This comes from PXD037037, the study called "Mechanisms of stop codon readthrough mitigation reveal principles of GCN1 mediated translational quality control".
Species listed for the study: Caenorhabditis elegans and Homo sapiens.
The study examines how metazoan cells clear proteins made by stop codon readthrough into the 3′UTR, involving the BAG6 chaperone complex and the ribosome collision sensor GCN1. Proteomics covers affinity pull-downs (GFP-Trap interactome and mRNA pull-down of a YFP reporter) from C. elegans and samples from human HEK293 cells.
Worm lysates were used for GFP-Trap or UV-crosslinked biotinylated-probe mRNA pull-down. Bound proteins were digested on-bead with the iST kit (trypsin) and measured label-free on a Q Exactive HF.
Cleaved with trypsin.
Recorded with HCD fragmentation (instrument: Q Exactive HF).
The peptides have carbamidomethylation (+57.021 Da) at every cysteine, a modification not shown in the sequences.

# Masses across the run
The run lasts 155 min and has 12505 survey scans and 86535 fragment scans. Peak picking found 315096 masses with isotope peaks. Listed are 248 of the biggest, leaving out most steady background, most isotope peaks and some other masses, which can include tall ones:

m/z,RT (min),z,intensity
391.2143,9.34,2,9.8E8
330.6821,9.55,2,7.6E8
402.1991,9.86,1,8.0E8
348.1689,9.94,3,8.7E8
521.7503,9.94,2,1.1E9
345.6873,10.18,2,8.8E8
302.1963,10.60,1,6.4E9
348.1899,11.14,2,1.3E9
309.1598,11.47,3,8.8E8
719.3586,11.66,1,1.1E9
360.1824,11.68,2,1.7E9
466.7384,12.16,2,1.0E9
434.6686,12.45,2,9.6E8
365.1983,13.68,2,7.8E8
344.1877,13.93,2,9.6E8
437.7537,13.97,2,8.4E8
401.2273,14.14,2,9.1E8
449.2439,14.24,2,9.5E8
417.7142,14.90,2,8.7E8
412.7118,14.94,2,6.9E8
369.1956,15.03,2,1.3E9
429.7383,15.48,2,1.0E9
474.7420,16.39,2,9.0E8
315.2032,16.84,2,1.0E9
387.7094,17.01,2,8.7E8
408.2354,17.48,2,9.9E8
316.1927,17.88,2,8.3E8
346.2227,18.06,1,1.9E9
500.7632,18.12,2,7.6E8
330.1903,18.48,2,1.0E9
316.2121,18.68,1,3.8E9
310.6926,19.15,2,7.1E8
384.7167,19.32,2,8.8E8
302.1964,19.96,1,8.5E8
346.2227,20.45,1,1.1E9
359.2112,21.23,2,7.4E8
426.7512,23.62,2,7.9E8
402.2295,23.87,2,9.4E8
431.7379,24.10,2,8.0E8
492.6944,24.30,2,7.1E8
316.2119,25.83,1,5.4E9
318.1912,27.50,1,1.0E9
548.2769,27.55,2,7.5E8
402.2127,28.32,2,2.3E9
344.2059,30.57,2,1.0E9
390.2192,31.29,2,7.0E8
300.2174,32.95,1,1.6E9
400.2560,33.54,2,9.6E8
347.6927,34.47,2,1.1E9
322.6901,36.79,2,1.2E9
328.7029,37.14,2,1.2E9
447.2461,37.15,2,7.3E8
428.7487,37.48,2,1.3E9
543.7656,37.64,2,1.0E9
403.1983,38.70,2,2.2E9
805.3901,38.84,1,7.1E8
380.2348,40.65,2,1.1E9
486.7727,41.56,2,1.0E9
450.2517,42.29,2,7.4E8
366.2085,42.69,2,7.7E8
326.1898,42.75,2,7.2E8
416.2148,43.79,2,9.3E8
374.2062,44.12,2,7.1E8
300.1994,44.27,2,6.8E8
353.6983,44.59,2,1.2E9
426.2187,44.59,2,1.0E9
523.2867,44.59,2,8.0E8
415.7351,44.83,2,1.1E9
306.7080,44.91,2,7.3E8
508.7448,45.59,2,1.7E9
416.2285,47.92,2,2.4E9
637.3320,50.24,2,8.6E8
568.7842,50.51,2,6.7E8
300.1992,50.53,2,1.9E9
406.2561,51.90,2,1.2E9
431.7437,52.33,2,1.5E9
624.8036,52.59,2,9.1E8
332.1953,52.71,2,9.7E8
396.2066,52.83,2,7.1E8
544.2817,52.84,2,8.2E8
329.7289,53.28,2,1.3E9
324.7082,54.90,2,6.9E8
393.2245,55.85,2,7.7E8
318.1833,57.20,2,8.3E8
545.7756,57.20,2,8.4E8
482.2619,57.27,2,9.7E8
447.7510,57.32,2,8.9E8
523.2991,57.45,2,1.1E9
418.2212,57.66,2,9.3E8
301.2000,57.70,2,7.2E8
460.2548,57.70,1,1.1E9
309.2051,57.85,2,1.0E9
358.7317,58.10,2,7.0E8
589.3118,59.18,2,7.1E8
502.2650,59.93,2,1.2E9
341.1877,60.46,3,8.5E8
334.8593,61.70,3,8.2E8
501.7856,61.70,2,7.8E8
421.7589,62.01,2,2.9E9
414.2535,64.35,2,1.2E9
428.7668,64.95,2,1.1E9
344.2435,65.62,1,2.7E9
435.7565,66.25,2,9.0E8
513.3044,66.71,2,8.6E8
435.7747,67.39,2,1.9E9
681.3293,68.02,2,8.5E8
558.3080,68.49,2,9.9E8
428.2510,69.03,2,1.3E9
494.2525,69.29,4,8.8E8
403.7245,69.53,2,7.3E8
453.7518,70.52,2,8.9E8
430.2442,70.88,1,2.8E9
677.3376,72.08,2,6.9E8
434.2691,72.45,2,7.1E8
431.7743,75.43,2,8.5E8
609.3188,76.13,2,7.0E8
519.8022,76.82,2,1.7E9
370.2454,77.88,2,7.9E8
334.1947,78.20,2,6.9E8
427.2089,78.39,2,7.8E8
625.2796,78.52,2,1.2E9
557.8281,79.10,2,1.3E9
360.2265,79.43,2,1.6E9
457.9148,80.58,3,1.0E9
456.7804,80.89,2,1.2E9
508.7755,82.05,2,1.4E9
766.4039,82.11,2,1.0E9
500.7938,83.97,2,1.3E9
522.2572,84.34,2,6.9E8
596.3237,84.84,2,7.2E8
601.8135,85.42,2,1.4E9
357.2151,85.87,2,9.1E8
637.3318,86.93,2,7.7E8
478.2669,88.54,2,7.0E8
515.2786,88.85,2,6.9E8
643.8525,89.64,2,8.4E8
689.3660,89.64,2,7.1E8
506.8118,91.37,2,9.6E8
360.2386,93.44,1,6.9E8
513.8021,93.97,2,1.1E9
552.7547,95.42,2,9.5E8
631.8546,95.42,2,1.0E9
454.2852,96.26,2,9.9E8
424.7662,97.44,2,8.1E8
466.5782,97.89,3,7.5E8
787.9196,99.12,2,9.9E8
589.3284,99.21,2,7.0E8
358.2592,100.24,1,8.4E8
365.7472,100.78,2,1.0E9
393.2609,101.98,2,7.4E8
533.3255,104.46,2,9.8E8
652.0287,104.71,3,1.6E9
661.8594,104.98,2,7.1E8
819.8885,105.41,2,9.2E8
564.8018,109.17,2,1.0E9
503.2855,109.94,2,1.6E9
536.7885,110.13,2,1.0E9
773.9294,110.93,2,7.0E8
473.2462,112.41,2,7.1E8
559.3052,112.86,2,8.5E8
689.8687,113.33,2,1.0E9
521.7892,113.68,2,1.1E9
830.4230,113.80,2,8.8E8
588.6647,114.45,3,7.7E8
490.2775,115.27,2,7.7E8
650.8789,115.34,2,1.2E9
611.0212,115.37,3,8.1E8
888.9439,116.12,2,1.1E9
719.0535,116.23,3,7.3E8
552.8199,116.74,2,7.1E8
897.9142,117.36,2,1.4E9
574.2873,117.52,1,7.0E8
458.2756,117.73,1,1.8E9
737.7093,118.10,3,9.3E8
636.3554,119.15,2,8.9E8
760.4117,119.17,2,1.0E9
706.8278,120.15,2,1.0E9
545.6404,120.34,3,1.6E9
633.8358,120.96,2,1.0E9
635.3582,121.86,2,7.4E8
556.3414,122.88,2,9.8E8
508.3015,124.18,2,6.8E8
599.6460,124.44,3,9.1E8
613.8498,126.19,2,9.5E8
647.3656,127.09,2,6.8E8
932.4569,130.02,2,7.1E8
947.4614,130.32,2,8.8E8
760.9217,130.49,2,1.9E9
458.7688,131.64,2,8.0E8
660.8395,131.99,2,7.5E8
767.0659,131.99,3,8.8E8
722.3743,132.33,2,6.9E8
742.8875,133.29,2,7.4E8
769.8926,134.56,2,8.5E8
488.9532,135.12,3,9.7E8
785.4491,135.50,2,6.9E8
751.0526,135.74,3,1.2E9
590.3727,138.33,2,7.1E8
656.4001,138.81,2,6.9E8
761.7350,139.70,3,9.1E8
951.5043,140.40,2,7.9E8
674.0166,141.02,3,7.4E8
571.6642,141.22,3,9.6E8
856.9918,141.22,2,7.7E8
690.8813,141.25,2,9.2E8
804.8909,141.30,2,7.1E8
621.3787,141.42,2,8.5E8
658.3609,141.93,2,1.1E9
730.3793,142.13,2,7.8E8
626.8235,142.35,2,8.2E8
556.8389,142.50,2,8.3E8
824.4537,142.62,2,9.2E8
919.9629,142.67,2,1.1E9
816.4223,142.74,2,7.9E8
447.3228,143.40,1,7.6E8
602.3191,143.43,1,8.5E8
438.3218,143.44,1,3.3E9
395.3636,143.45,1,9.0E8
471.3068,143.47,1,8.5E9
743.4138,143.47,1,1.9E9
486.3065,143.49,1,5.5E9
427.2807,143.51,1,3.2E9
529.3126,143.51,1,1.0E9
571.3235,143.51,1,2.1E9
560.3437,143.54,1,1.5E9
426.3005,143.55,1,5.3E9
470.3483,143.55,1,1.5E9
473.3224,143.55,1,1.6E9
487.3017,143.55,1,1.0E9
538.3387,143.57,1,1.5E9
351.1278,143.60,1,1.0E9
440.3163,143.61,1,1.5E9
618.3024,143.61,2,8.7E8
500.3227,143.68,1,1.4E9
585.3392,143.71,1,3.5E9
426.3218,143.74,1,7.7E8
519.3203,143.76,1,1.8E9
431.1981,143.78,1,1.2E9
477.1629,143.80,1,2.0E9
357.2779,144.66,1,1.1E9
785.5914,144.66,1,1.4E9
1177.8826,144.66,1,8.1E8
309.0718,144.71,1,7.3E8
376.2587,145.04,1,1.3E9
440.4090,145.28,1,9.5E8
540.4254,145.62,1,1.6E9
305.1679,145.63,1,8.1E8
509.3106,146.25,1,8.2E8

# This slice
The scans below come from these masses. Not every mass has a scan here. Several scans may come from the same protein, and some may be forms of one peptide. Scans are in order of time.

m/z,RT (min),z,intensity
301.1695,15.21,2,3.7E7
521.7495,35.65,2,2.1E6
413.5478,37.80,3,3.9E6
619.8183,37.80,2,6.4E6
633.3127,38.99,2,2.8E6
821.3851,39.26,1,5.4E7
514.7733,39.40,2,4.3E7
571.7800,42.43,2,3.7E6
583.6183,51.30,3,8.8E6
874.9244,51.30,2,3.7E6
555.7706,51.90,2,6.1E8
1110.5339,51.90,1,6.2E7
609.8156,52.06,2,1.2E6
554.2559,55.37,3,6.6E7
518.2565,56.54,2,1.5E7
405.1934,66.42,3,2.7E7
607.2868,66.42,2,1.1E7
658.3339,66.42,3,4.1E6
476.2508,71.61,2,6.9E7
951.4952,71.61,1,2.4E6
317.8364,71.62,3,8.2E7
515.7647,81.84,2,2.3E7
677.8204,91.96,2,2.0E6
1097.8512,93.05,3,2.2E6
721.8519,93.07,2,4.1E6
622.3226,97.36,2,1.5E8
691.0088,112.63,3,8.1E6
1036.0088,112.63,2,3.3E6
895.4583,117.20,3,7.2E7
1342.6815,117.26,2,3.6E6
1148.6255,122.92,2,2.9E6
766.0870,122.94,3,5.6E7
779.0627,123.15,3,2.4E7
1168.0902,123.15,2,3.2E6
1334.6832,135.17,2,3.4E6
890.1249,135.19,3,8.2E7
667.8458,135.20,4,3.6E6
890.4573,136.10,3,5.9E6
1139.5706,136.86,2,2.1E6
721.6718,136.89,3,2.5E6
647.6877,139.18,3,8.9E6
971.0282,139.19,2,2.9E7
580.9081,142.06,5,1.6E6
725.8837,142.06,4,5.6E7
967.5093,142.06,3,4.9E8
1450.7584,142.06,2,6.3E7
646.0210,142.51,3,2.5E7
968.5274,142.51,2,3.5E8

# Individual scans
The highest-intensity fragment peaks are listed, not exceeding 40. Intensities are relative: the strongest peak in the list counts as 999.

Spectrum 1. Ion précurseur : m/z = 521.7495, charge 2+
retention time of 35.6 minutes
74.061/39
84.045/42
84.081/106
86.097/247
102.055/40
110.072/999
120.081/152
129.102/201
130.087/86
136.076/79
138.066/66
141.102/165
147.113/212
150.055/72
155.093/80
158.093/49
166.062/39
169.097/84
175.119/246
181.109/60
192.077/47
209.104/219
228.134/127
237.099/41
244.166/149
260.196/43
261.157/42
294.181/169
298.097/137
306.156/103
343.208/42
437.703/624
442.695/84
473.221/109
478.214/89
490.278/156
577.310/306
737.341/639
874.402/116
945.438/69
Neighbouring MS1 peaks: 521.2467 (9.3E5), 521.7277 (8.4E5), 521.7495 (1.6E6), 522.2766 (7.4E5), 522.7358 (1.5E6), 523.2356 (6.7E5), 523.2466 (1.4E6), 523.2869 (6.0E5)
Peak identities: y1 175.12; y4 490.28; y5 577.31; y6 737.34; y7 874.40; y7^2 437.70; y8 945.44; y8^2 473.22; b2 169.10; b3 306.16; y1-NH3 158.09; a2 141.10; int. AH-CO 181.11; int. AH 209.10; int. HC 298.10; imm H 110.07; imm F 120.08
Rank 1: PAHCSPAFR, 99%

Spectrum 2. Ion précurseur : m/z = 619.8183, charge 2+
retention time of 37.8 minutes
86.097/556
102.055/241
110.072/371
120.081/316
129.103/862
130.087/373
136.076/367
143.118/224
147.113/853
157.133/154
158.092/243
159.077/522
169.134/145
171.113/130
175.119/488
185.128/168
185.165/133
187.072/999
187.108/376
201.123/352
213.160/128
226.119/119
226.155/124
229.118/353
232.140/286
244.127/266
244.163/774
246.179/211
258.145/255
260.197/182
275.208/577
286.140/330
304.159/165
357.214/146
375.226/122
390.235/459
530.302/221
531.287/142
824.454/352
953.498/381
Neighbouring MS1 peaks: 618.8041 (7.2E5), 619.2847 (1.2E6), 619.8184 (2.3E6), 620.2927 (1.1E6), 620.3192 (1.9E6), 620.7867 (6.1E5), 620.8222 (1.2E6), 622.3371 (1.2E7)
Peak identities: y1 147.11; y2 275.21; y3 390.24; y7 824.45; y8 953.50; b2 187.07; b3 286.14; y1-H2O 129.10; y1-NH3 130.09; a2 159.08; a3 258.15; int. AV-CO 143.12; int. AV 171.11; int. VE-CO 201.12; int. VE 229.12; int. DK 244.13; int. IDK 357.21; imm L/I 86.10; imm E 102.06; imm Y 136.08
Rank 1: DAVEGTYIDKK, 99%

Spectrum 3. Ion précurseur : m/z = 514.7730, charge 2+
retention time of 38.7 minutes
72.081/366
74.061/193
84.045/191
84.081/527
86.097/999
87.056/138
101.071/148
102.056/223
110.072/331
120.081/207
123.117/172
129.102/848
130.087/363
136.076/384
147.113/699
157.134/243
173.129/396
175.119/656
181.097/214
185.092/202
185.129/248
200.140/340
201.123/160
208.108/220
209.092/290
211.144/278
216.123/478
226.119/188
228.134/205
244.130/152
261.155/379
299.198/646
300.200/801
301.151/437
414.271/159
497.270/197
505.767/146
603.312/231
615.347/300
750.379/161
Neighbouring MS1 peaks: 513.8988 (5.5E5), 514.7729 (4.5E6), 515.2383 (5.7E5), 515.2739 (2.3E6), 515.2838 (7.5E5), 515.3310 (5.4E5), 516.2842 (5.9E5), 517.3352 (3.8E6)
Peak identities: y1 147.11; y2 261.16; y5 603.31; b2 226.12; y1-H2O 129.10; y1-NH3 130.09; y2-NH3 244.13; b2-H2O 208.11; b2-NH3 209.09; b7-H2O 750.38; a1 101.07; precursor-H2O^2 505.77; imm V 72.08; imm T 74.06; imm Q-NH3 84.05; imm K-NH3 84.08; imm L/I 86.10; imm N 87.06
Rank 1: QPTVNLN[+0.9840]NK, 80% / QPTVN[+0.9840]LNNK, 15%
Same sequence; the site is what is uncertain.

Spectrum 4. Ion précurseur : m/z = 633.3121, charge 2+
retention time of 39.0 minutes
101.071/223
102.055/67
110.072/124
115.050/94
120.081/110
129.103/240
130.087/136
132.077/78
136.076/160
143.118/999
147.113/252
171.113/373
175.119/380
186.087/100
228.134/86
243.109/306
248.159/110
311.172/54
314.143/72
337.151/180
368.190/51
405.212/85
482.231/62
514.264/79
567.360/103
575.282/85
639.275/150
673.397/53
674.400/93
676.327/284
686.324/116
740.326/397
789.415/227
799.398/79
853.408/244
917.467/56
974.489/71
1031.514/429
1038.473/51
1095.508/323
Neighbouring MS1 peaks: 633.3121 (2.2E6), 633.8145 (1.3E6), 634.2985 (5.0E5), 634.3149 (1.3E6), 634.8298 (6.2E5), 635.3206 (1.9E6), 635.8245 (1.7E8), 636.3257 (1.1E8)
Peak identities: y1 175.12; y3 405.21; y5 639.28; y6 740.33; y7 853.41; y10 1095.51; b2 171.11; b3 228.13; y6-CH4SO 676.33; y7-CH4SO 789.42; y8-CH4SO 917.47; y8-H2O^2 482.23; y9-CH4SO 974.49; y10-CH4SO 1031.51; a2 143.12; int. GG 115.05; int. GQ 186.09; int. GGQ 243.11; imm Q 101.07; imm E 102.06
Rank 1: AVGGQLTSM[+15.9949]TER, 99%

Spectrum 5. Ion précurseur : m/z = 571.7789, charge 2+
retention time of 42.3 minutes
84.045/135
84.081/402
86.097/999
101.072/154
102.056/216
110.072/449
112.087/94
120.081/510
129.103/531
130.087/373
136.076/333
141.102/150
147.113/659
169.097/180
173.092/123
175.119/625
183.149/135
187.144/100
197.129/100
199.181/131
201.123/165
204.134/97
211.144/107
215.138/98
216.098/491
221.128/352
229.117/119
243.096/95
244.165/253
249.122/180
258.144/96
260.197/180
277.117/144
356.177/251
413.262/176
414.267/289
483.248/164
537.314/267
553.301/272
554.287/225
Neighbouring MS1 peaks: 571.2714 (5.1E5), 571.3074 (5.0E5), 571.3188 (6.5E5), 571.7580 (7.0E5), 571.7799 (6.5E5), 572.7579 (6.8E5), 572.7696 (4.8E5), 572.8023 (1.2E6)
Peak identities: y1 147.11; b2 249.12; y1-H2O 129.10; y1-NH3 130.09; a2 221.13; imm Q-NH3 84.05; imm K-NH3 84.08; imm Q 101.07; imm F 120.08; imm Y 136.08
Rank 1: TFSPNSAQYK, 60%

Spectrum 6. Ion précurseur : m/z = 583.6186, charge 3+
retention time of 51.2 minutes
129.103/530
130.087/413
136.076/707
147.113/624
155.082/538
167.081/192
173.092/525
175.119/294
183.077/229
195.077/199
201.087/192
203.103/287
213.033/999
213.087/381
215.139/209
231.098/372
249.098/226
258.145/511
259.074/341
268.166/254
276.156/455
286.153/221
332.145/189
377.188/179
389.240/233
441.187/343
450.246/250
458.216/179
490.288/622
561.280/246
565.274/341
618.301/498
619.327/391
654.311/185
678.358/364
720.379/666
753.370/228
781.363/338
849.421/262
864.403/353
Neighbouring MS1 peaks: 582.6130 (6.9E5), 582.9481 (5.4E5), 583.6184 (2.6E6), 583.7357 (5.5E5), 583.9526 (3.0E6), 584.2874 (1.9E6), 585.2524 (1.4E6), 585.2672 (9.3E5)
Peak identities: y1 147.11; y2 276.16; y3 389.24; y4 490.29; y5 619.33; y6 720.38; y7 849.42; y11^2 654.31; b2 201.09; y1-H2O 129.10; y1-NH3 130.09; y2-H2O 258.15; b2-H2O 183.08; b5-H2O 561.28; b6-H2O 618.30; b7-H2O 781.36; a2 173.09; int. TE-CO 203.10; int. TE-H2O 213.09; int. TL 215.14; int. TE 231.10; int. TET 332.15; int. AIQH 450.25; imm Y 136.08
Rank 1: EAIQHGYTETETLEK, 99%

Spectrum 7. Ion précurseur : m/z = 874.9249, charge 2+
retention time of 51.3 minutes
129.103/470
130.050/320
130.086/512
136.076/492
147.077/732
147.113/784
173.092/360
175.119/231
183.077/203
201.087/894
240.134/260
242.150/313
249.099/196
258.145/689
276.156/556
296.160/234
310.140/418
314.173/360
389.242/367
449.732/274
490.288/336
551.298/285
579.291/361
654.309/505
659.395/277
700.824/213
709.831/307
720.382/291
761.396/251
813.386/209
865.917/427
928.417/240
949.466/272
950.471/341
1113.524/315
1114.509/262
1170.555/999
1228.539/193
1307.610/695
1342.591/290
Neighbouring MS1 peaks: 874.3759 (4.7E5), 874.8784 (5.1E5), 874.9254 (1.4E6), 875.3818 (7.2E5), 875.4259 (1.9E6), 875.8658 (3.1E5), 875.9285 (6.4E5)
Same neutral mass as scan 6, at another charge and at about the same time. Shared peaks include scan 6's b2, y1, y2, y3, y4, y6 and y11^2.
Peak identities: y1 147.11; y2 276.16; y3 389.24; y4 490.29; y6 720.38; y8 950.47; y9 1113.52; y10 1170.56; y11 1307.61; y11^2 654.31; b2 201.09; b3 314.17; b5 579.29; y1-H2O 129.10; y1-NH3 130.09; y2-H2O 258.15; y12-NH3^2 709.83; b2-H2O 183.08; b3-H2O 296.16; b12-H2O 1342.59; a2 173.09; a5 551.30; precursor-H2O^2 865.92; int. IQ 242.15; imm Y 136.08
Rank 1: EAIQHGYTETETLEK, 99%

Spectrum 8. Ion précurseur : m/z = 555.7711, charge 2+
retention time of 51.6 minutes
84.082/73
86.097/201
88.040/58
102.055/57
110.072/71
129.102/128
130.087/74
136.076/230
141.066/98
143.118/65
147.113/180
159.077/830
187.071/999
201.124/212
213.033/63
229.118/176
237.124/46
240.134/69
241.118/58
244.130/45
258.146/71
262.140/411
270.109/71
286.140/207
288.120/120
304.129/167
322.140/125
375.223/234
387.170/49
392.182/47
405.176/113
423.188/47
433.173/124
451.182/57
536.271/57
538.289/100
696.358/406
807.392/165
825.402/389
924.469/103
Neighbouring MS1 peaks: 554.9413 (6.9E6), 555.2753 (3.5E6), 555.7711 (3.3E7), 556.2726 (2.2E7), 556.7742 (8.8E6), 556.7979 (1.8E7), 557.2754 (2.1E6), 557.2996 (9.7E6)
Against scan 2, the neutral mass is about 128.09 Da lighter. Shared peaks include scan 2's b2, b3 and y1. Moved by the same mass: scan 2's y3 to 262.14 (y2 here), y7 to 696.36 (y6 here), y8 to 825.40 (y7 here).
Peak identities: y1 147.11; y2 262.14; y3 375.22; y4 538.29; y6 696.36; y7 825.40; y8 924.47; b2 187.07; b3 286.14; y1-H2O 129.10; y1-NH3 130.09; y2-H2O 244.13; y7-H2O 807.39; a1 88.04; a2 159.08; a3 258.15; int. VE-CO 201.12; int. VE 229.12; int. EGT-H2O 270.11; int. EGT 288.12; int. GTY-H2O 304.13; int. GTY 322.14; int. YID 392.18; int. EGTY 451.18; imm K-NH3 84.08; imm L/I 86.10; imm E 102.06; imm Y 136.08
Rank 1: DAVEGTYIDK, 99%

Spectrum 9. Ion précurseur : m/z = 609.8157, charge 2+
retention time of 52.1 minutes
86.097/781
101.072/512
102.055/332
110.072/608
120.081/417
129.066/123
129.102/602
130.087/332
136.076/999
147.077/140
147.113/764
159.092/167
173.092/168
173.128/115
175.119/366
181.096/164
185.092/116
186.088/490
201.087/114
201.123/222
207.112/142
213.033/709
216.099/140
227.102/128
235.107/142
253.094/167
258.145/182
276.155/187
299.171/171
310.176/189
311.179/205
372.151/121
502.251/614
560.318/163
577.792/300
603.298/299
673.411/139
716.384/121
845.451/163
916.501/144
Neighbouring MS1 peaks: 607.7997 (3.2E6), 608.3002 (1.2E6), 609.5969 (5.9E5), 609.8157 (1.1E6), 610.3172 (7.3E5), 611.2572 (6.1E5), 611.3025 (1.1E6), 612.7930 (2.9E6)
Peak identities: y1 147.11; y2 276.16; y4 502.25; y5 603.30; y6 716.38; y8 916.50; y1-H2O 129.10; y1-NH3 130.09; y2-H2O 258.15; b4-H2O 372.15; a2 147.08; imm L/I 86.10; imm Q 101.07; imm E 102.06
Rank 1: SSQSLLTPEEK, 99%

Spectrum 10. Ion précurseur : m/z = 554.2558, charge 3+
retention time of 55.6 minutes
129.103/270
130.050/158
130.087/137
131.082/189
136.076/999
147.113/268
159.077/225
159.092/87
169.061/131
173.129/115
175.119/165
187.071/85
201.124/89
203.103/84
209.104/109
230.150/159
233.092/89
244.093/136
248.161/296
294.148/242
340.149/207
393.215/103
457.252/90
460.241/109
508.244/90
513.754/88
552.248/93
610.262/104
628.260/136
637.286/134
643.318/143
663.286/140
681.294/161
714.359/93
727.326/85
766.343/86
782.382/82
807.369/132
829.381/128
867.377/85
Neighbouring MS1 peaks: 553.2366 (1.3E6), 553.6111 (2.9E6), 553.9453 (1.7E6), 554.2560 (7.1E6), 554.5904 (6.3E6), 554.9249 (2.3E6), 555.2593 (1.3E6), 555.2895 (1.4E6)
Peak identities: y1 147.11; y2 294.15; y3 393.22; y4 508.24; y5 637.29; y7 867.38; b1 130.05; b2 187.07; b3 244.09; b7 610.26; b8 681.29; y1-H2O 129.10; y1-NH3 130.09; y2-CH4SO 230.15; b2-H2O 169.06; b8-H2O 663.29; a2 159.08
Rank 1: [+42.0106]-SGGAAHSALTEEDVM[+15.9949]K, 99%

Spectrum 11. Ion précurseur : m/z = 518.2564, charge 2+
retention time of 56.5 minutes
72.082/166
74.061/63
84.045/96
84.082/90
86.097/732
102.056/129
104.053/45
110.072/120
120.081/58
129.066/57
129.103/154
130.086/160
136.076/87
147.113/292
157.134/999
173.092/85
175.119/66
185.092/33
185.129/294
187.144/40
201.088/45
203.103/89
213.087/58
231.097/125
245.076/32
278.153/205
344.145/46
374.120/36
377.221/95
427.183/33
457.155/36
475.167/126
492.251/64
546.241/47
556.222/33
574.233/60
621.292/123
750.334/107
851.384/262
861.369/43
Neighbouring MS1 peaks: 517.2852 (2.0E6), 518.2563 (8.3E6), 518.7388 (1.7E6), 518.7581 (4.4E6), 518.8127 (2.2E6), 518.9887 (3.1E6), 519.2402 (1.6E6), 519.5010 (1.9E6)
Peak identities: y1 147.11; y2 278.15; y3 377.22; y4 492.25; y5 621.29; y6 750.33; y7 851.38; b2 185.13; y1-H2O 129.10; y1-NH3 130.09; a2 157.13; int. TE-CO 203.10; int. TE-H2O 213.09; int. TE 231.10; int. ED 245.08; int. EDV 344.15; int. EED 374.12; int. TEED 475.17; imm V 72.08; imm T 74.06; imm E-H2O 84.05; imm K-NH3 84.08; imm L/I 86.10; imm E 102.06; imm M 104.05
Rank 1: ALTEEDVMK, 99%

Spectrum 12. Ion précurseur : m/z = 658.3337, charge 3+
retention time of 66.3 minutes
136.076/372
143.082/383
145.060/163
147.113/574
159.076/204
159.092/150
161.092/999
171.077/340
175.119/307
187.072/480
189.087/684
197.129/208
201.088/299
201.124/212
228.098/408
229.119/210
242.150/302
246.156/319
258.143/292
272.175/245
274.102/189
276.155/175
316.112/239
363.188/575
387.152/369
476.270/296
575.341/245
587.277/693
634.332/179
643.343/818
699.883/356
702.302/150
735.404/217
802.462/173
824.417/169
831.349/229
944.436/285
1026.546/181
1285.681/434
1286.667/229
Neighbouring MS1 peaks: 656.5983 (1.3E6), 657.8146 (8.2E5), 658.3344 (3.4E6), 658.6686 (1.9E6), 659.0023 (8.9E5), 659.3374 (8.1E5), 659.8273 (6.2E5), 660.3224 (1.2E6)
Peak identities: y1 147.11; y2 276.16; y3 363.19; y4 476.27; y5 575.34; y7 802.46; y9 1026.55; y12 1285.68; y12^2 643.34; y13^2 699.88; y14^2 735.40; b2 189.09; y2-H2O 258.14; y12-H2O^2 634.33; b2-H2O 171.08; b3-H2O 228.10; a2 161.09; int. SG 145.06; int. GT 159.08; int. GE 187.07; int. EA 201.09; int. LS 201.12; int. SGE 274.10; int. GEE 316.11; int. GEEA 387.15
Rank 1: TSGEEAIGTTSHQVVLSEK, 99%
Likely also present: AAVELEDPEDAR (2+), giving b2 143.08; y1 175.12; b3 242.15; y2 246.16; y5 587.28; y6 702.30; y7 831.35; y8 944.44

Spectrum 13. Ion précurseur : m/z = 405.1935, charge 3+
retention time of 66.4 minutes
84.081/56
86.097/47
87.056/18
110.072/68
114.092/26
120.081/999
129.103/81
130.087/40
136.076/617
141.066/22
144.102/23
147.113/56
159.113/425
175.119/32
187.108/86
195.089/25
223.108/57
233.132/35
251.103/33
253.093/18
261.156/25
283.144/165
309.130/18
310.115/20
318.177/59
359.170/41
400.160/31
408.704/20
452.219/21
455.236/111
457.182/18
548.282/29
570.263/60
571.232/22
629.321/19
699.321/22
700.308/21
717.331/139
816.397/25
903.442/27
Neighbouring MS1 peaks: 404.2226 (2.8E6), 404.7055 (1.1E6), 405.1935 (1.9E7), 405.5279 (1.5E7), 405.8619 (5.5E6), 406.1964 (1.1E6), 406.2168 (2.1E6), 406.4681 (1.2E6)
Peak identities: y1 147.11; y2 261.16; y3 318.18; y4 455.24; y5 570.26; y6 717.33; y6^2 359.17; y7 816.40; y7^2 408.70; y8^2 452.22; y1-H2O 129.10; y1-NH3 130.09; y6-H2O 699.32; y6-NH3 700.31; a2 283.14; int. SV-CO 159.11; int. SV 187.11; int. HG 195.09; int. YS-CO 223.11; int. YS 251.10; int. DH 253.09; int. HGN 309.13; int. DHG 310.12; int. FDH 400.16; int. FDHG 457.18; imm K-NH3 84.08; imm N 87.06; imm H 110.07; imm F 120.08; imm Y 136.08
Rank 1: FYSVFDHGNK, 99%

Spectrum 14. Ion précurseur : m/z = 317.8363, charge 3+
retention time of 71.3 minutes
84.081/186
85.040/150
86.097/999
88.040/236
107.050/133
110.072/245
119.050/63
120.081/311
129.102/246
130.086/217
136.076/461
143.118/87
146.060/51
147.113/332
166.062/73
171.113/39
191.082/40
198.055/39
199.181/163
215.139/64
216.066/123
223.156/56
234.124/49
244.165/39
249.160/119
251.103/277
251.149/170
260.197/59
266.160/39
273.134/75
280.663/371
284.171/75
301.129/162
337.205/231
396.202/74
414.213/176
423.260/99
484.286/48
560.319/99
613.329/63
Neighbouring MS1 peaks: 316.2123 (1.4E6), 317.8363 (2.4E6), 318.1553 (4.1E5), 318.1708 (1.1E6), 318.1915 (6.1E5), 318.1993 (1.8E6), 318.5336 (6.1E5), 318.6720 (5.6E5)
Peak identities: y1 147.11; y2 260.20; y3 423.26; y4 560.32; y4^2 280.66; y5^2 337.21; y1-H2O 129.10; y1-NH3 130.09; a1 88.04; a2 251.10; int. LH-CO 223.16; int. LH 251.15; int. HY-CO 273.13; int. HY 301.13; int. YLH 414.21; imm K-NH3 84.08; imm L/I 86.10; imm H 110.07; imm Y 136.08
Rank 1: DYLHYIK, 99%

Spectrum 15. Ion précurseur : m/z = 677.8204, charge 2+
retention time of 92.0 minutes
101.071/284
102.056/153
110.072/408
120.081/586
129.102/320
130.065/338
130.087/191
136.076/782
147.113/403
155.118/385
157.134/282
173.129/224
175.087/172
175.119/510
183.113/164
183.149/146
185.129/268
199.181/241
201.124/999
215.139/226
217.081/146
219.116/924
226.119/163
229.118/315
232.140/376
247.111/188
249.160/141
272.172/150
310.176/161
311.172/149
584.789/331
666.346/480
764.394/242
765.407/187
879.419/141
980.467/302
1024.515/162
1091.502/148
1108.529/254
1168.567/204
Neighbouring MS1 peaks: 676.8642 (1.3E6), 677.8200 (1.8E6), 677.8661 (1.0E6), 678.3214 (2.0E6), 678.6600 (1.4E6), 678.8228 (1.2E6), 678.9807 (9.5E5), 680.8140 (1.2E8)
Peak identities: y1 175.12; y6 764.39; y7 879.42; y8 980.47; y9 1108.53; b2 247.11; y9-NH3 1091.50; b2-CH4SO 183.11; b3-CH4SO 311.17; a2 219.12; imm Q 101.07; imm E 102.06; imm F 120.08
Rank 1: M[+15.9949]VQTDFEEALR, 99%

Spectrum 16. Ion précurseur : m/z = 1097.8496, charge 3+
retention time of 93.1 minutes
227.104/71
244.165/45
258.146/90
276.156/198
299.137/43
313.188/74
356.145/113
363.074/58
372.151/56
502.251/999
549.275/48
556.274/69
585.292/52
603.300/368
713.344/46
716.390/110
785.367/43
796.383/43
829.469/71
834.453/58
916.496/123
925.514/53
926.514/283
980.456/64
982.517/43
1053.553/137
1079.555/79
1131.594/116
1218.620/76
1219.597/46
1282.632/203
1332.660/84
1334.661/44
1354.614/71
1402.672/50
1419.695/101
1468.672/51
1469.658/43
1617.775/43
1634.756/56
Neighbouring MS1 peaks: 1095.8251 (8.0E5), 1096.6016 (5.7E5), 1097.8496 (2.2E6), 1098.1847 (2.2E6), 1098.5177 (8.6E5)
Peak identities: y2 276.16; y4 502.25; y5 603.30; y6 716.39; y7 829.47; y8 916.50; y10 1131.59; y11 1218.62; y12 1332.66; y13 1419.70; b3 313.19; b5 556.27; b9 980.46; b12 1354.61; b13 1468.67; b14^2 785.37; y2-H2O 258.15; y5-H2O 585.29; y13-NH3 1402.67; y15-NH3 1617.78; int. PE 227.10; int. PEE 356.15; int. QNE 372.15
Rank 1: AIQNEMVGHM[+15.9949]NLNTSSQSNSSQSLLTPEEK isolated at M+1, 75% / AIQNEM[+15.9949]VGHMNLNTSSQSNSSQSLLTPEEK isolated at M+1, 25%
Same sequence; the site is what is uncertain.

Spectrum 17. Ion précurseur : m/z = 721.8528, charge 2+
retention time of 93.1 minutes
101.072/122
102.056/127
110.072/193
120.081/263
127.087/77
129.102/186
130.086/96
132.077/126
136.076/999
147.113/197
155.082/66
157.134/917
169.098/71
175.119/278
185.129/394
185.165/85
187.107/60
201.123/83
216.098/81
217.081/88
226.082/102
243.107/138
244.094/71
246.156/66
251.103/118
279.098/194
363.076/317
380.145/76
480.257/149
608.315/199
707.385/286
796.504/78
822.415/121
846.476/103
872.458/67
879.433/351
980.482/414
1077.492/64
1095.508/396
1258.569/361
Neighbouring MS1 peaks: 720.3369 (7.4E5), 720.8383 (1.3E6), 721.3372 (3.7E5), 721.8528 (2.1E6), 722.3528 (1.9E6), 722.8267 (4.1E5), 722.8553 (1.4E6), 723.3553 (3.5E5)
Peak identities: y1 175.12; y2 246.16; y4 480.26; y5 608.32; y6 707.39; y7 822.42; y8 879.43; y9 980.48; y10 1095.51; y11 1258.57; b2 185.13; y10-H2O 1077.49; a2 157.13; int. QS 216.10; int. DT 217.08; int. YD-CO 251.10; int. YD 279.10; int. YDT 380.15; imm Q 101.07; imm F 120.08; imm Y 136.08
Rank 1: AIYDTGDVQSFAR, 99%

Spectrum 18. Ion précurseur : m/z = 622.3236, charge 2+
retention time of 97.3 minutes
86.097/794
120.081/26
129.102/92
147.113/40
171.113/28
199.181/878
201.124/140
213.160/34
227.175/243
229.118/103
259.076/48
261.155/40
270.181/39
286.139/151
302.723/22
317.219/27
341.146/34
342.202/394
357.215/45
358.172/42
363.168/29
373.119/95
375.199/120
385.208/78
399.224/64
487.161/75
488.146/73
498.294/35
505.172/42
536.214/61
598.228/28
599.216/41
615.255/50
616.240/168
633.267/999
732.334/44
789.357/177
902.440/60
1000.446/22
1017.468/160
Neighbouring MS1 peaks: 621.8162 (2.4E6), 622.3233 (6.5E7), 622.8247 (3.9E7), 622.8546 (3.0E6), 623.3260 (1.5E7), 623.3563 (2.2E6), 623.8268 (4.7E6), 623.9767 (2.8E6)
Peak identities: y1 147.11; y2 261.16; y4 536.21; y5 633.27; y6 732.33; y7 789.36; y8 902.44; y9 1017.47; b2 227.18; b3 342.20; y1-H2O 129.10; y3-H2O 358.17; y5-NH3 616.24; y9-NH3 1000.45; a2 199.18; int. IG 171.11; int. ID-CO 201.12; int. ID 229.12; int. IGV 270.18; int. DIG 286.14; int. PCN[+0.9840] 373.12; int. DIGV 385.21; int. IDIG 399.22; int. PCN[+0.9840]N 487.16; imm L/I 86.10
Rank 1: LIDIGVPCN[+0.9840]NK, 75% / LIDIGVPCNN[+0.9840]K, 10%
Same sequence; the site is what is uncertain.

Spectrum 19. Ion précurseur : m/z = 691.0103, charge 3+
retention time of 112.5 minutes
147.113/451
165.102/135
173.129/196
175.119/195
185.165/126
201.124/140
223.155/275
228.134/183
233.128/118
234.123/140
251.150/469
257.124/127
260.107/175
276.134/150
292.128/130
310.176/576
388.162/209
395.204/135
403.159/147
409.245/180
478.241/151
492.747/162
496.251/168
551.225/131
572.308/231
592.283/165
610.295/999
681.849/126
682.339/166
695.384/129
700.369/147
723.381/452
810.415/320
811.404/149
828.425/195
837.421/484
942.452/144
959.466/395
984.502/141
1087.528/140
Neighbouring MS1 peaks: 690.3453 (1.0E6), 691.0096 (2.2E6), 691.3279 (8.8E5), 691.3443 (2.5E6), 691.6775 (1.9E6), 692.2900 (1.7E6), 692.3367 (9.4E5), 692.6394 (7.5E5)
Peak identities: y1 147.11; y2 310.18; y3 409.25; y4 572.31; y5 700.37; y6 828.43; y7 959.47; y8 1087.53; b2 251.15; b4 395.20; b5 496.25; b6 610.30; b7 723.38; b8 837.42; b9^2 492.75; y6-NH3 811.40; b5-H2O 478.24; b6-H2O 592.28; a2 223.16; a7 695.38; int. NL 228.13; int. QQ 257.12; int. QM 260.11; int. FQ 276.13; int. QY 292.13; int. QMQ 388.16; int. MQQY 551.23
Rank 1: HLGSTNLNFQMQQYVYK, 99%

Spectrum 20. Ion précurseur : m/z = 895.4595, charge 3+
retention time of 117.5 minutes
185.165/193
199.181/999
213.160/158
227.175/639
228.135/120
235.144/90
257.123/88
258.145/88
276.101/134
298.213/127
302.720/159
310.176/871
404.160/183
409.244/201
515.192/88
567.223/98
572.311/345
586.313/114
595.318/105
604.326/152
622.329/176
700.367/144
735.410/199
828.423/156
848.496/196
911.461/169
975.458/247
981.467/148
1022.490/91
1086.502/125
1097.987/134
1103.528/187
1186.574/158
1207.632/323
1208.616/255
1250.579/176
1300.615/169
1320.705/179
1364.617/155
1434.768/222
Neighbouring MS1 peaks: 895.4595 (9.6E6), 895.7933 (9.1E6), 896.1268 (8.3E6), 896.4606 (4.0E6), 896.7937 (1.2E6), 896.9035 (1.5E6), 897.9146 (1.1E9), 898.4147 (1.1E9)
Compared with scan 19, the neutral mass is about 613.35 Da heavier. Recurring here: that scan's y2, y3, y4, y5 and y6.
Peak identities: y2 310.18; y3 409.24; y4 572.31; y5 700.37; y6 828.42; y7 975.46; y8 1103.53; y9 1250.58; y10 1364.62; b2 227.18; b3 298.21; b7 735.41; b8 848.50; b12 1207.63; b12^2 604.33; b13 1320.71; b14 1434.77; y7-CH4SO 911.46; y8-NH3 1086.50; b12-H2O^2 595.32; a2 199.18; int. NL 228.14; int. QQ 257.12; int. LGS 258.15; int. QM[+15.9949] 276.10; int. QM[+15.9949]Q 404.16; int. M[+15.9949]QQY 567.22
Rank 1: LLATQAHLGSTNLNFQM[+15.9949]QQYVYK, 99%

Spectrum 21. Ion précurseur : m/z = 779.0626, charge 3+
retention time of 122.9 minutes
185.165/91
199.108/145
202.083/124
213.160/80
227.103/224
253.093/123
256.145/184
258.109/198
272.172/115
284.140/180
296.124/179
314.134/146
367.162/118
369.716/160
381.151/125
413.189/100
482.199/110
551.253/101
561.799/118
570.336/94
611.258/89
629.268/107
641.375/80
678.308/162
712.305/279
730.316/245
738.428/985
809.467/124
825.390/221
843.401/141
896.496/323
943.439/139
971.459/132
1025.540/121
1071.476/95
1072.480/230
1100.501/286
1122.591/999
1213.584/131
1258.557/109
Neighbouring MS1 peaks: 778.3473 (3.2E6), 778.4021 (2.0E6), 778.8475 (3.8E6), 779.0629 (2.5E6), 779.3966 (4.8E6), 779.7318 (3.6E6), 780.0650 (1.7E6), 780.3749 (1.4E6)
Peak identities: y2 272.17; y5 570.34; y6 641.38; y7 738.43; y7^2 369.72; y8 809.47; y9 896.50; y10 1025.54; y11 1122.59; y11^2 561.80; b2 253.09; b3 381.15; b4 482.20; b5 629.27; b6 730.32; b7 843.40; b8 971.46; b9 1100.50; b10 1213.58; b5-H2O 611.26; b6-H2O 712.31; b7-H2O 825.39; int. PE-CO 199.11; int. PE 227.10; int. QE 258.11; int. PES-H2O 296.12; int. PES 314.13
Rank 1: DHQTFTIQELPESAPAGQLPR, 99%

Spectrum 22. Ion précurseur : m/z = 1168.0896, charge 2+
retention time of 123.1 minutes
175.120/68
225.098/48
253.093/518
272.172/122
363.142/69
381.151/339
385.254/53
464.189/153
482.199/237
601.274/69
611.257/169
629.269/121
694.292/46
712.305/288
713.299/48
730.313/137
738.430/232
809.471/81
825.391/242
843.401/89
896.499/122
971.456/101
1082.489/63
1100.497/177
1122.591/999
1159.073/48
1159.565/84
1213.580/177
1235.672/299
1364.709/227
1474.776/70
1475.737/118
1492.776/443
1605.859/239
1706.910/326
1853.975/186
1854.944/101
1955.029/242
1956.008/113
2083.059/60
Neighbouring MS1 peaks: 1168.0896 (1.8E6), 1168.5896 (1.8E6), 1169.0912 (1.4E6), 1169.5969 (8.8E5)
The same neutral mass as scan 21, at another charge and at about the same time. Recurring here: that scan's b8, b9, b10, y2, y7, y8, y9 and y11.
Peak identities: y1 175.12; y2 272.17; y3 385.25; y7 738.43; y8 809.47; y9 896.50; y11 1122.59; y12 1235.67; y13 1364.71; y14 1492.78; y15 1605.86; y16 1706.91; y17 1853.98; y18 1955.03; y19 2083.06; b2 253.09; b3 381.15; b4 482.20; b5 629.27; b6 730.31; b7 843.40; b8 971.46; b9 1100.50; b10 1213.58; y14-H2O 1474.78; y14-NH3 1475.74; b3-H2O 363.14; b4-H2O 464.19; b5-H2O 611.26; b6-H2O 712.31; b6-NH3 713.30; b7-H2O 825.39; b9-H2O 1082.49; a2 225.10; a5 601.27; precursor-H2O^2 1159.07; precursor-NH3^2 1159.57
Rank 1: DHQTFTIQELPESAPAGQLPR, 99%

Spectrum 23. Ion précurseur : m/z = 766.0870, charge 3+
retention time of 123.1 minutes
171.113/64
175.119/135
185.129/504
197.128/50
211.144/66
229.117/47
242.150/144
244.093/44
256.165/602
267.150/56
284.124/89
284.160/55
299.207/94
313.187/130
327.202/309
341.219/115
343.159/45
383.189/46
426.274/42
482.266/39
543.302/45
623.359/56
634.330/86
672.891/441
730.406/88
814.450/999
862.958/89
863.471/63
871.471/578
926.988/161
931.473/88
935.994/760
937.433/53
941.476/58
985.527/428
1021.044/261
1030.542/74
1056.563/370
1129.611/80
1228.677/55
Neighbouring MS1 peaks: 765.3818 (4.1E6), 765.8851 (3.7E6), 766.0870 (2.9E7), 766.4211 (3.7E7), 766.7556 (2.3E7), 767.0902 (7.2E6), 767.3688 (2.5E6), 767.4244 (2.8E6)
Peak identities: y1 175.12; y5 634.33; y11^2 623.36; y12^2 672.89; y13^2 730.41; y15^2 814.45; y16^2 871.47; y17^2 935.99; y18^2 985.53; y19^2 1021.04; y20^2 1056.56; b2 185.13; b3 256.17; b4 327.20; b5 426.27; y8-NH3 931.47; y9-NH3 1030.54; y10-NH3 1129.61; y11-NH3 1228.68; y16-NH3^2 862.96; y17-H2O^2 926.99; a4 299.21; int. AV 171.11; int. VE 229.12; int. AAV 242.15; int. EN 244.09; int. PAD 284.12; int. VEN 343.16
Rank 1: AIAAVENPADVVVVSARPYAQR, 99%

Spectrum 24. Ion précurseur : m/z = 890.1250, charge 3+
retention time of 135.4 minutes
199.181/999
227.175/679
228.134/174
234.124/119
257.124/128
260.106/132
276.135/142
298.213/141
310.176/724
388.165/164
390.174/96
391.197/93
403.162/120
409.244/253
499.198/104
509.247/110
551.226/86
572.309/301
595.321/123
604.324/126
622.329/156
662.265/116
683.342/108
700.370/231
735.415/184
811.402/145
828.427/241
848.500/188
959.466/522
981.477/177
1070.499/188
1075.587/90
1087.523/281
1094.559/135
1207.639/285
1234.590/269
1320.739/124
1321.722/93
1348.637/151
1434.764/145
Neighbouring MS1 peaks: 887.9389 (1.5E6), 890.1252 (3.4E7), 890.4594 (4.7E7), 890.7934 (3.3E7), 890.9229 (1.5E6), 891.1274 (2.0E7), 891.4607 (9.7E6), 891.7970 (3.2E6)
Against scan 20, the neutral mass is about 16.00 Da lighter. Shared peaks include scan 20's b12, b12^2, b14, y2, y3, y4, y5 and y6. Shifted by that mass: that scan's y7 to 959.47, y8 to 1087.52, y9 to 1234.59, y10 to 1348.64.
Peak identities: y2 310.18; y3 409.24; y4 572.31; y5 700.37; y6 828.43; y7 959.47; y8 1087.52; y9 1234.59; y10 1348.64; b2 227.18; b3 298.21; b7 735.42; b8 848.50; b12 1207.64; b12^2 604.32; b13 1320.74; b14 1434.76; y5-NH3 683.34; y6-NH3 811.40; y8-NH3 1070.50; b11-H2O 1075.59; b12-H2O^2 595.32; a2 199.18; int. NL 228.13; int. QQ 257.12; int. QM 260.11; int. FQ 276.14; int. QMQ 388.17; int. NFQ 390.17; int. QYV 391.20; int. MQQY 551.23
Rank 1: LLATQAHLGSTNLNFQMQQYVYK, 99%

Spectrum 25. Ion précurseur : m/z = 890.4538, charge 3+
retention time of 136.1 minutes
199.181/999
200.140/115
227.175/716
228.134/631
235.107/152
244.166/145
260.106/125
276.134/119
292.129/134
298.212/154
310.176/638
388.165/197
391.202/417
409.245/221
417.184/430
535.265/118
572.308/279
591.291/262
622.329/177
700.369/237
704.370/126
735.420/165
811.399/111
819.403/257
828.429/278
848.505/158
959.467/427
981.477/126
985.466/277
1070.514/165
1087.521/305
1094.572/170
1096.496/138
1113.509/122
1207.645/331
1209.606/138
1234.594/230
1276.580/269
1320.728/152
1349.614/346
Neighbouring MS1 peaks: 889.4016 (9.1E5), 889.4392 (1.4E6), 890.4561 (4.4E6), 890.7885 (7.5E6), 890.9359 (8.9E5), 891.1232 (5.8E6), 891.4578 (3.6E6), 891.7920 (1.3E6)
Relative to scan 24, the neutral mass is about 0.99 Da heavier. Shared peaks include scan 24's y2, y3, y4, y5, y6, y7, y8 and y9. Shifted by that mass: that scan's y10 to 1349.61.
Peak identities: y2 310.18; y3 409.25; y4 572.31; y5 700.37; y6 828.43; y7 959.47; y8 1087.52; y9 1234.59; y10 1349.61; b2 227.18; b3 298.21; b7 735.42; b8 848.51; b12 1207.65; b13 1320.73; y6-NH3 811.40; a2 199.18; int. NL-CO 200.14; int. NL 228.13; int. QM 260.11; int. FQ 276.13; int. QY 292.13; int. QMQ 388.17
Rank 1: LLATQAHLGSTNLN[+0.9840]FQMQQYVYK, 98%

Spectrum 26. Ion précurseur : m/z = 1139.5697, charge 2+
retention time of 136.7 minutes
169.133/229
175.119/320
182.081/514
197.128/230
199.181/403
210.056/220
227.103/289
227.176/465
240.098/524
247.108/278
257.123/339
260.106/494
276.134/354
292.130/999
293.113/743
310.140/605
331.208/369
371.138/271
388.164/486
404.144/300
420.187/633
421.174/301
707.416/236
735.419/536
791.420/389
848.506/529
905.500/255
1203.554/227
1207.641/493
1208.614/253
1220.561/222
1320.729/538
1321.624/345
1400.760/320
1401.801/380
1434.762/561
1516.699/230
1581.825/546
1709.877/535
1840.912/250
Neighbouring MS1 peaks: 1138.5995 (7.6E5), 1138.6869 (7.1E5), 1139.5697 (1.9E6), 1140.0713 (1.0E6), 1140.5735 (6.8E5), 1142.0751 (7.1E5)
Compared with scan 24, the neutral mass is about 390.23 Da lighter. Recurring here: scan 24's b2, b7, b8, b12, b13 and b14. Moved by the same mass: scan 24's y4 to 182.08 (y1 here), y5 to 310.14 (y2 here).
Peak identities: y1 182.08; y2 310.14; b2 227.18; b7 735.42; b8 848.51; b12 1207.64; b13 1320.73; b14 1434.76; b15 1581.83; b15^2 791.42; b16 1709.88; b17 1840.91; y2-H2O 292.13; y2-NH3 293.11; y3-H2O 420.19; y3-NH3 421.17; a2 199.18; a7 707.42; int. QQ 257.12; int. QM 260.11; int. FQ 276.13; int. QMQ 388.16
Rank 1: LLATQAHLGSTNLNFQMQQY, 99%

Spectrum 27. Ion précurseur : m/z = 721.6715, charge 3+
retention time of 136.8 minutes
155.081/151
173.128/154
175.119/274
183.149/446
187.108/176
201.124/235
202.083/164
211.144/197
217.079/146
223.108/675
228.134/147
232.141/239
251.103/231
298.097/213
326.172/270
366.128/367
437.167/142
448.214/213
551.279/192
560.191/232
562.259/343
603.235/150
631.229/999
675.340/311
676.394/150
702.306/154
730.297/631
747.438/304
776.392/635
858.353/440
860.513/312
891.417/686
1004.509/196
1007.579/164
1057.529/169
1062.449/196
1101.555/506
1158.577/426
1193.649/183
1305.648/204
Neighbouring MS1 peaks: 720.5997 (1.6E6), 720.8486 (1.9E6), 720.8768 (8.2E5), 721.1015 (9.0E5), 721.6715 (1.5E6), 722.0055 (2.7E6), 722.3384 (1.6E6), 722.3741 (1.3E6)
Peak identities: y1 175.12; y2 232.14; y4 448.21; y5 562.26; y6 675.34; y7 776.39; y8 891.42; y9 1004.51; y10 1101.56; y10^2 551.28; y11 1158.58; y12 1305.65; b2 298.10; b4 560.19; b5 631.23; b6 730.30; b7 858.35; b9 1062.45; a5 603.24; a6 702.31; int. GP 155.08; int. PL-CO 183.15; int. NS 202.08; int. PL 211.14; int. VQ 228.13; int. PLD 326.17
Rank 1: HCDFAVQFGPLDTLNSEGR, 99%

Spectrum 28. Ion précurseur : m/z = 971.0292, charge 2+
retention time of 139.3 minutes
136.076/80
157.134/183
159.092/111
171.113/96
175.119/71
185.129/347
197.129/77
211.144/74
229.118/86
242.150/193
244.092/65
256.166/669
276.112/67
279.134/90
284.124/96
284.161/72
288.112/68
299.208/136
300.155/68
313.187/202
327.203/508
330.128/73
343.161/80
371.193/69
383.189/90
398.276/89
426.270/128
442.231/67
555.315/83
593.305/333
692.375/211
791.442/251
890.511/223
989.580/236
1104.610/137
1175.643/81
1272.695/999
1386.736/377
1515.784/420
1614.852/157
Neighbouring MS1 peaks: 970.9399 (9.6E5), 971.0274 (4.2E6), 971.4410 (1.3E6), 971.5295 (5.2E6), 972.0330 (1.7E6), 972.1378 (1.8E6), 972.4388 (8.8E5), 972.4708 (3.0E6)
Against scan 23, this peptide measures about 355.20 Da lighter. The peaks in common include scan 23's b2, b3, b4 and b5. Moved by the same mass: scan 23's y5 to 279.13 (y2 here).
Peak identities: y2 279.13; y5 593.31; y6 692.38; y7 791.44; y8 890.51; y9 989.58; y10 1104.61; y11 1175.64; y12 1272.70; y13 1386.74; y14 1515.78; y15 1614.85; b2 185.13; b3 256.17; b4 327.20; b5 426.27; b6 555.32; a2 157.13; a4 299.21; a5 398.28; int. AV 171.11; int. VE 229.12; int. AAV 242.15; int. EN 244.09; int. PAD 284.12; int. AVE 300.16; int. VEN 343.16; int. AAVE 371.19; imm Y 136.08
Rank 1: AIAAVENPADVVVVSARPY, 99%

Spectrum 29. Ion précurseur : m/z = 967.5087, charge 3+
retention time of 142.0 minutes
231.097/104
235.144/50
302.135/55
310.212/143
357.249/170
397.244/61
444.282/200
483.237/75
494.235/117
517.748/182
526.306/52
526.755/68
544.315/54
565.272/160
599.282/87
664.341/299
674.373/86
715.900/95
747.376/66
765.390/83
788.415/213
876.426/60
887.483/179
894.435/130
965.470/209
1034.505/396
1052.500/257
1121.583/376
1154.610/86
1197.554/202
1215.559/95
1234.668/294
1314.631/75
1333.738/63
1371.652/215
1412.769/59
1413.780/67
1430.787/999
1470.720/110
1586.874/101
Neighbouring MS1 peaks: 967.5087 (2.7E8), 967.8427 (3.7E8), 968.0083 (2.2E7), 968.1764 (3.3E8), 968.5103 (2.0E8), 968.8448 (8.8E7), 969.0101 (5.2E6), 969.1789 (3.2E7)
Peak identities: y3 357.25; y4 444.28; y6 674.37; y7 788.42; y8 887.48; y10 1121.58; y11 1234.67; y12 1333.74; y13 1430.79; y13^2 715.90; y15 1586.87; b4 494.24; b5 565.27; b6 664.34; b7 765.39; b8 894.44; b9 965.47; b9^2 483.24; b10 1052.50; b10^2 526.76; b11 1215.56; b12 1314.63; b13 1371.65; b14 1470.72; y13-H2O 1412.77; b7-H2O 747.38; b8-H2O 876.43; b10-H2O^2 517.75; b11-H2O 1197.55; b11-H2O^2 599.28; int. TE 231.10; int. TEA 302.14; int. PVI 310.21; int. PVIS 397.24; int. PVISF 544.32; y13-H2O+i 1413.78
Rank 1: IDHQAVTEASYVGVPVISFVNTESPLK, 99%

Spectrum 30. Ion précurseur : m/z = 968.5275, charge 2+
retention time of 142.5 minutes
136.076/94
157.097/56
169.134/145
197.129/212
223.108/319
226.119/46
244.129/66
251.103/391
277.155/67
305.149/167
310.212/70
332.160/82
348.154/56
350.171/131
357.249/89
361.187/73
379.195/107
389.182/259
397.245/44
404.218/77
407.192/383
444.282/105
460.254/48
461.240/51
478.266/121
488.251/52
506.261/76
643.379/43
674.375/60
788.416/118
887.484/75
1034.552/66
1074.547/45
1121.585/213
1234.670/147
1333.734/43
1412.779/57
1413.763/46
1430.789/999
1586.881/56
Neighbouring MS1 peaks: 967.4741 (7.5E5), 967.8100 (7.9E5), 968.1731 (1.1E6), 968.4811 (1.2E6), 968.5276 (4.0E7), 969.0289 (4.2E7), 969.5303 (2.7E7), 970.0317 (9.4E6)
Relative to scan 29, the neutral mass is about 964.46 Da lighter. Recurring here: that scan's y6, y7, y8, y10, y11, y12, y13 and y15. Moved by the same mass: that scan's b11 to 251.10 (b2 here), b12 to 350.17 (b3 here), b13 to 407.19 (b4 here), b14 to 506.26 (b5 here).
Peak identities: y3 357.25; y4 444.28; y6 674.38; y7 788.42; y8 887.48; y9 1034.55; y10 1121.59; y11 1234.67; y12 1333.73; y13 1430.79; y15 1586.88; b2 251.10; b3 350.17; b4 407.19; b5 506.26; y13-H2O 1412.78; y13-NH3 1413.76; b3-H2O 332.16; b4-H2O 389.18; b5-H2O 488.25; a2 223.11; a4 379.20; a5 478.27; int. VG 157.10; int. VP-CO 169.13; int. VP 197.13; int. PVI 310.21; int. FVN 361.19; int. PVIS 397.25; int. PVISFV 643.38; imm Y 136.08
Rank 1: SYVGVPVISFVNTESPLK, 99%

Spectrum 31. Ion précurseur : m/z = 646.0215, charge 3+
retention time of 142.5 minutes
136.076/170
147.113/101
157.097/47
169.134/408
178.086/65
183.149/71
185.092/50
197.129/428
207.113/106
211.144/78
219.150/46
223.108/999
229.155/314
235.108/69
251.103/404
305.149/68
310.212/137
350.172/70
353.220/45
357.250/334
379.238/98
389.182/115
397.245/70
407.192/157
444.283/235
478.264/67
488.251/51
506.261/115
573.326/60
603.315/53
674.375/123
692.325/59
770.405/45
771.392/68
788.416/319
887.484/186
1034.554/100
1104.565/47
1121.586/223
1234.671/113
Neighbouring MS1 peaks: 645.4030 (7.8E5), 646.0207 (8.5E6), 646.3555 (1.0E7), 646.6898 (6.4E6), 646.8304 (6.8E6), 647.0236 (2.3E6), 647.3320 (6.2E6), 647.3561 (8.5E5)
Same neutral mass as scan 30, at another charge and at about the same time. The peaks in common include scan 30's y3, y4, y6, y7, y8, y9, y10 and y11.
Peak identities: y1 147.11; y3 357.25; y4 444.28; y5 573.33; y6 674.38; y7 788.42; y8 887.48; y9 1034.55; y10 1121.59; y11 1234.67; b2 251.10; b3 350.17; b4 407.19; b5 506.26; b6 603.32; y7-H2O 770.41; y7-NH3 771.39; y10-NH3 1104.57; b4-H2O 389.18; b5-H2O 488.25; a2 223.11; a5 478.26; int. VG 157.10; int. VP-CO 169.13; int. PL-CO 183.15; int. SP 185.09; int. VP 197.13; int. SF-CO 207.11; int. PL 211.14; int. SF 235.11; int. PVI 310.21; int. VGVP 353.22; int. PVIS 397.25; imm Y 136.08
Rank 1: SYVGVPVISFVNTESPLK, 99%

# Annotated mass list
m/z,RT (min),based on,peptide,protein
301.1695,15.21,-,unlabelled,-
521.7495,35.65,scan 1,PAHCSPAFR,rps-11
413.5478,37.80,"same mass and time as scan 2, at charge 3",DAVEGTYIDKK,rps-11
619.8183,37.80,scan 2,DAVEGTYIDKK,rps-11
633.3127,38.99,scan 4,AVGGQLTSM[+15.9949]TER,pqn-87
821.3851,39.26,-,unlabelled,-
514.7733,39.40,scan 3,QPTVNLN[+0.9840]NK (site uncertain),rps-11
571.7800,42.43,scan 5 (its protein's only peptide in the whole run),TFSPNSAQYK (uncertain),"C29E4.12, if the peptide is right (rests on one peptide)"
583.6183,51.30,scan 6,EAIQHGYTETETLEK,pqn-87
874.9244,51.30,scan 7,EAIQHGYTETETLEK,pqn-87
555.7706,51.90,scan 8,DAVEGTYIDK,rps-11
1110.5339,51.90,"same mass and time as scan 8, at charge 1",DAVEGTYIDK,rps-11
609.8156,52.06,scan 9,SSQSLLTPEEK,pabp-2
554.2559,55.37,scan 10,[+42.0106]-SGGAAHSALTEEDVM[+15.9949]K,rps-0
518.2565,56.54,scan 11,ALTEEDVMK,rps-0
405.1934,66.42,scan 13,FYSVFDHGNK,asp-3
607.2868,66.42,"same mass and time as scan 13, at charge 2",FYSVFDHGNK,asp-3
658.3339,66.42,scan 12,TSGEEAIGTTSHQVVLSEK,sec-15
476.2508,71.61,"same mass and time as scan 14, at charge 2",DYLHYIK,rps-11
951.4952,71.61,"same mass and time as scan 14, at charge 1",DYLHYIK,rps-11
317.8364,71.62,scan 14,DYLHYIK,rps-11
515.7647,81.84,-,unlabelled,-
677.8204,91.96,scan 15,M[+15.9949]VQTDFEEALR,pqn-87
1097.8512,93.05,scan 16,AIQNEMVGHM[+15.9949]NLNTSSQSNSSQSLLTPEEK isolated at M+1 (site uncertain),pabp-2
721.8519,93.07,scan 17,AIYDTGDVQSFAR,sec-15
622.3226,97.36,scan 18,LIDIGVPCN[+0.9840]NK (site uncertain),rps-0
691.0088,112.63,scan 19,HLGSTNLNFQMQQYVYK,rps-0
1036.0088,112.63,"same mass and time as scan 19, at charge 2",HLGSTNLNFQMQQYVYK,rps-0
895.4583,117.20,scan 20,LLATQAHLGSTNLNFQM[+15.9949]QQYVYK,rps-0
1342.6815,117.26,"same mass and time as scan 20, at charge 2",LLATQAHLGSTNLNFQM[+15.9949]QQYVYK,rps-0
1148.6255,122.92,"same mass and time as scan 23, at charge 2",AIAAVENPADVVVVSARPYAQR,rps-0
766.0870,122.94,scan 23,AIAAVENPADVVVVSARPYAQR,rps-0
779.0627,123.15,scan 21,DHQTFTIQELPESAPAGQLPR,mcm-3
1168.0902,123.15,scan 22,DHQTFTIQELPESAPAGQLPR,mcm-3
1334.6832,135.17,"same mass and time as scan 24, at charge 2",LLATQAHLGSTNLNFQMQQYVYK,rps-0
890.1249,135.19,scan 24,LLATQAHLGSTNLNFQMQQYVYK,rps-0
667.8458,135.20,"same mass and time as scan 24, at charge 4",LLATQAHLGSTNLNFQMQQYVYK,rps-0
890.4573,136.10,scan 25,LLATQAHLGSTNLN[+0.9840]FQMQQYVYK,rps-0
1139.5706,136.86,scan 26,LLATQAHLGSTNLNFQMQQY,rps-0
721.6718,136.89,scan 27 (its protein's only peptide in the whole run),HCDFAVQFGPLDTLNSEGR,ugt-16 (rests on one peptide)
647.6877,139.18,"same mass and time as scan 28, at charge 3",AIAAVENPADVVVVSARPY,rps-0
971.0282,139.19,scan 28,AIAAVENPADVVVVSARPY,rps-0
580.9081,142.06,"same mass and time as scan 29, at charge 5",IDHQAVTEASYVGVPVISFVNTESPLK,rps-0
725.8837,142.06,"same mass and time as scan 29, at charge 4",IDHQAVTEASYVGVPVISFVNTESPLK,rps-0
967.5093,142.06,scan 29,IDHQAVTEASYVGVPVISFVNTESPLK,rps-0
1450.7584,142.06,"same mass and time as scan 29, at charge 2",IDHQAVTEASYVGVPVISFVNTESPLK,rps-0
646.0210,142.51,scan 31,SYVGVPVISFVNTESPLK,rps-0
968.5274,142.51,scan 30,SYVGVPVISFVNTESPLK,rps-0

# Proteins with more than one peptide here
- Scans 1, 2, 3, 8 and 14: 5 peptides of Small ribosomal subunit protein uS17 (rps-11, Q20206). These scans cover residues 12-20, 46-56, 88-94 and 107-115 of its 155 residues.
- Scans 4, 6, 7 and 15: 3 peptides of MATH domain-containing protein (pqn-87, G2HK03). These scans cover residues 573-583, 1068-1079 and 1104-1118 of its 1485 residues.
- Scans 9 and 16: 2 peptides of RRM domain-containing protein (pabp-2, Q93233). These scans cover residues 43-72 of its 205 residues.
- Scans 10, 11, 18, 19, 20, 23, 24, 25, 26, 28, 29, 30 and 31: 10 peptides of Small ribosomal subunit protein uS2 (rps-0, P46769). These scans cover residues 2-40, 64-85 and 129-166 of its 276 residues.
- Scans 12 and 17: 2 peptides of Exocyst complex component 6 (sec-15, Q18286). These scans cover residues 53-65 and 591-609 of its 817 residues.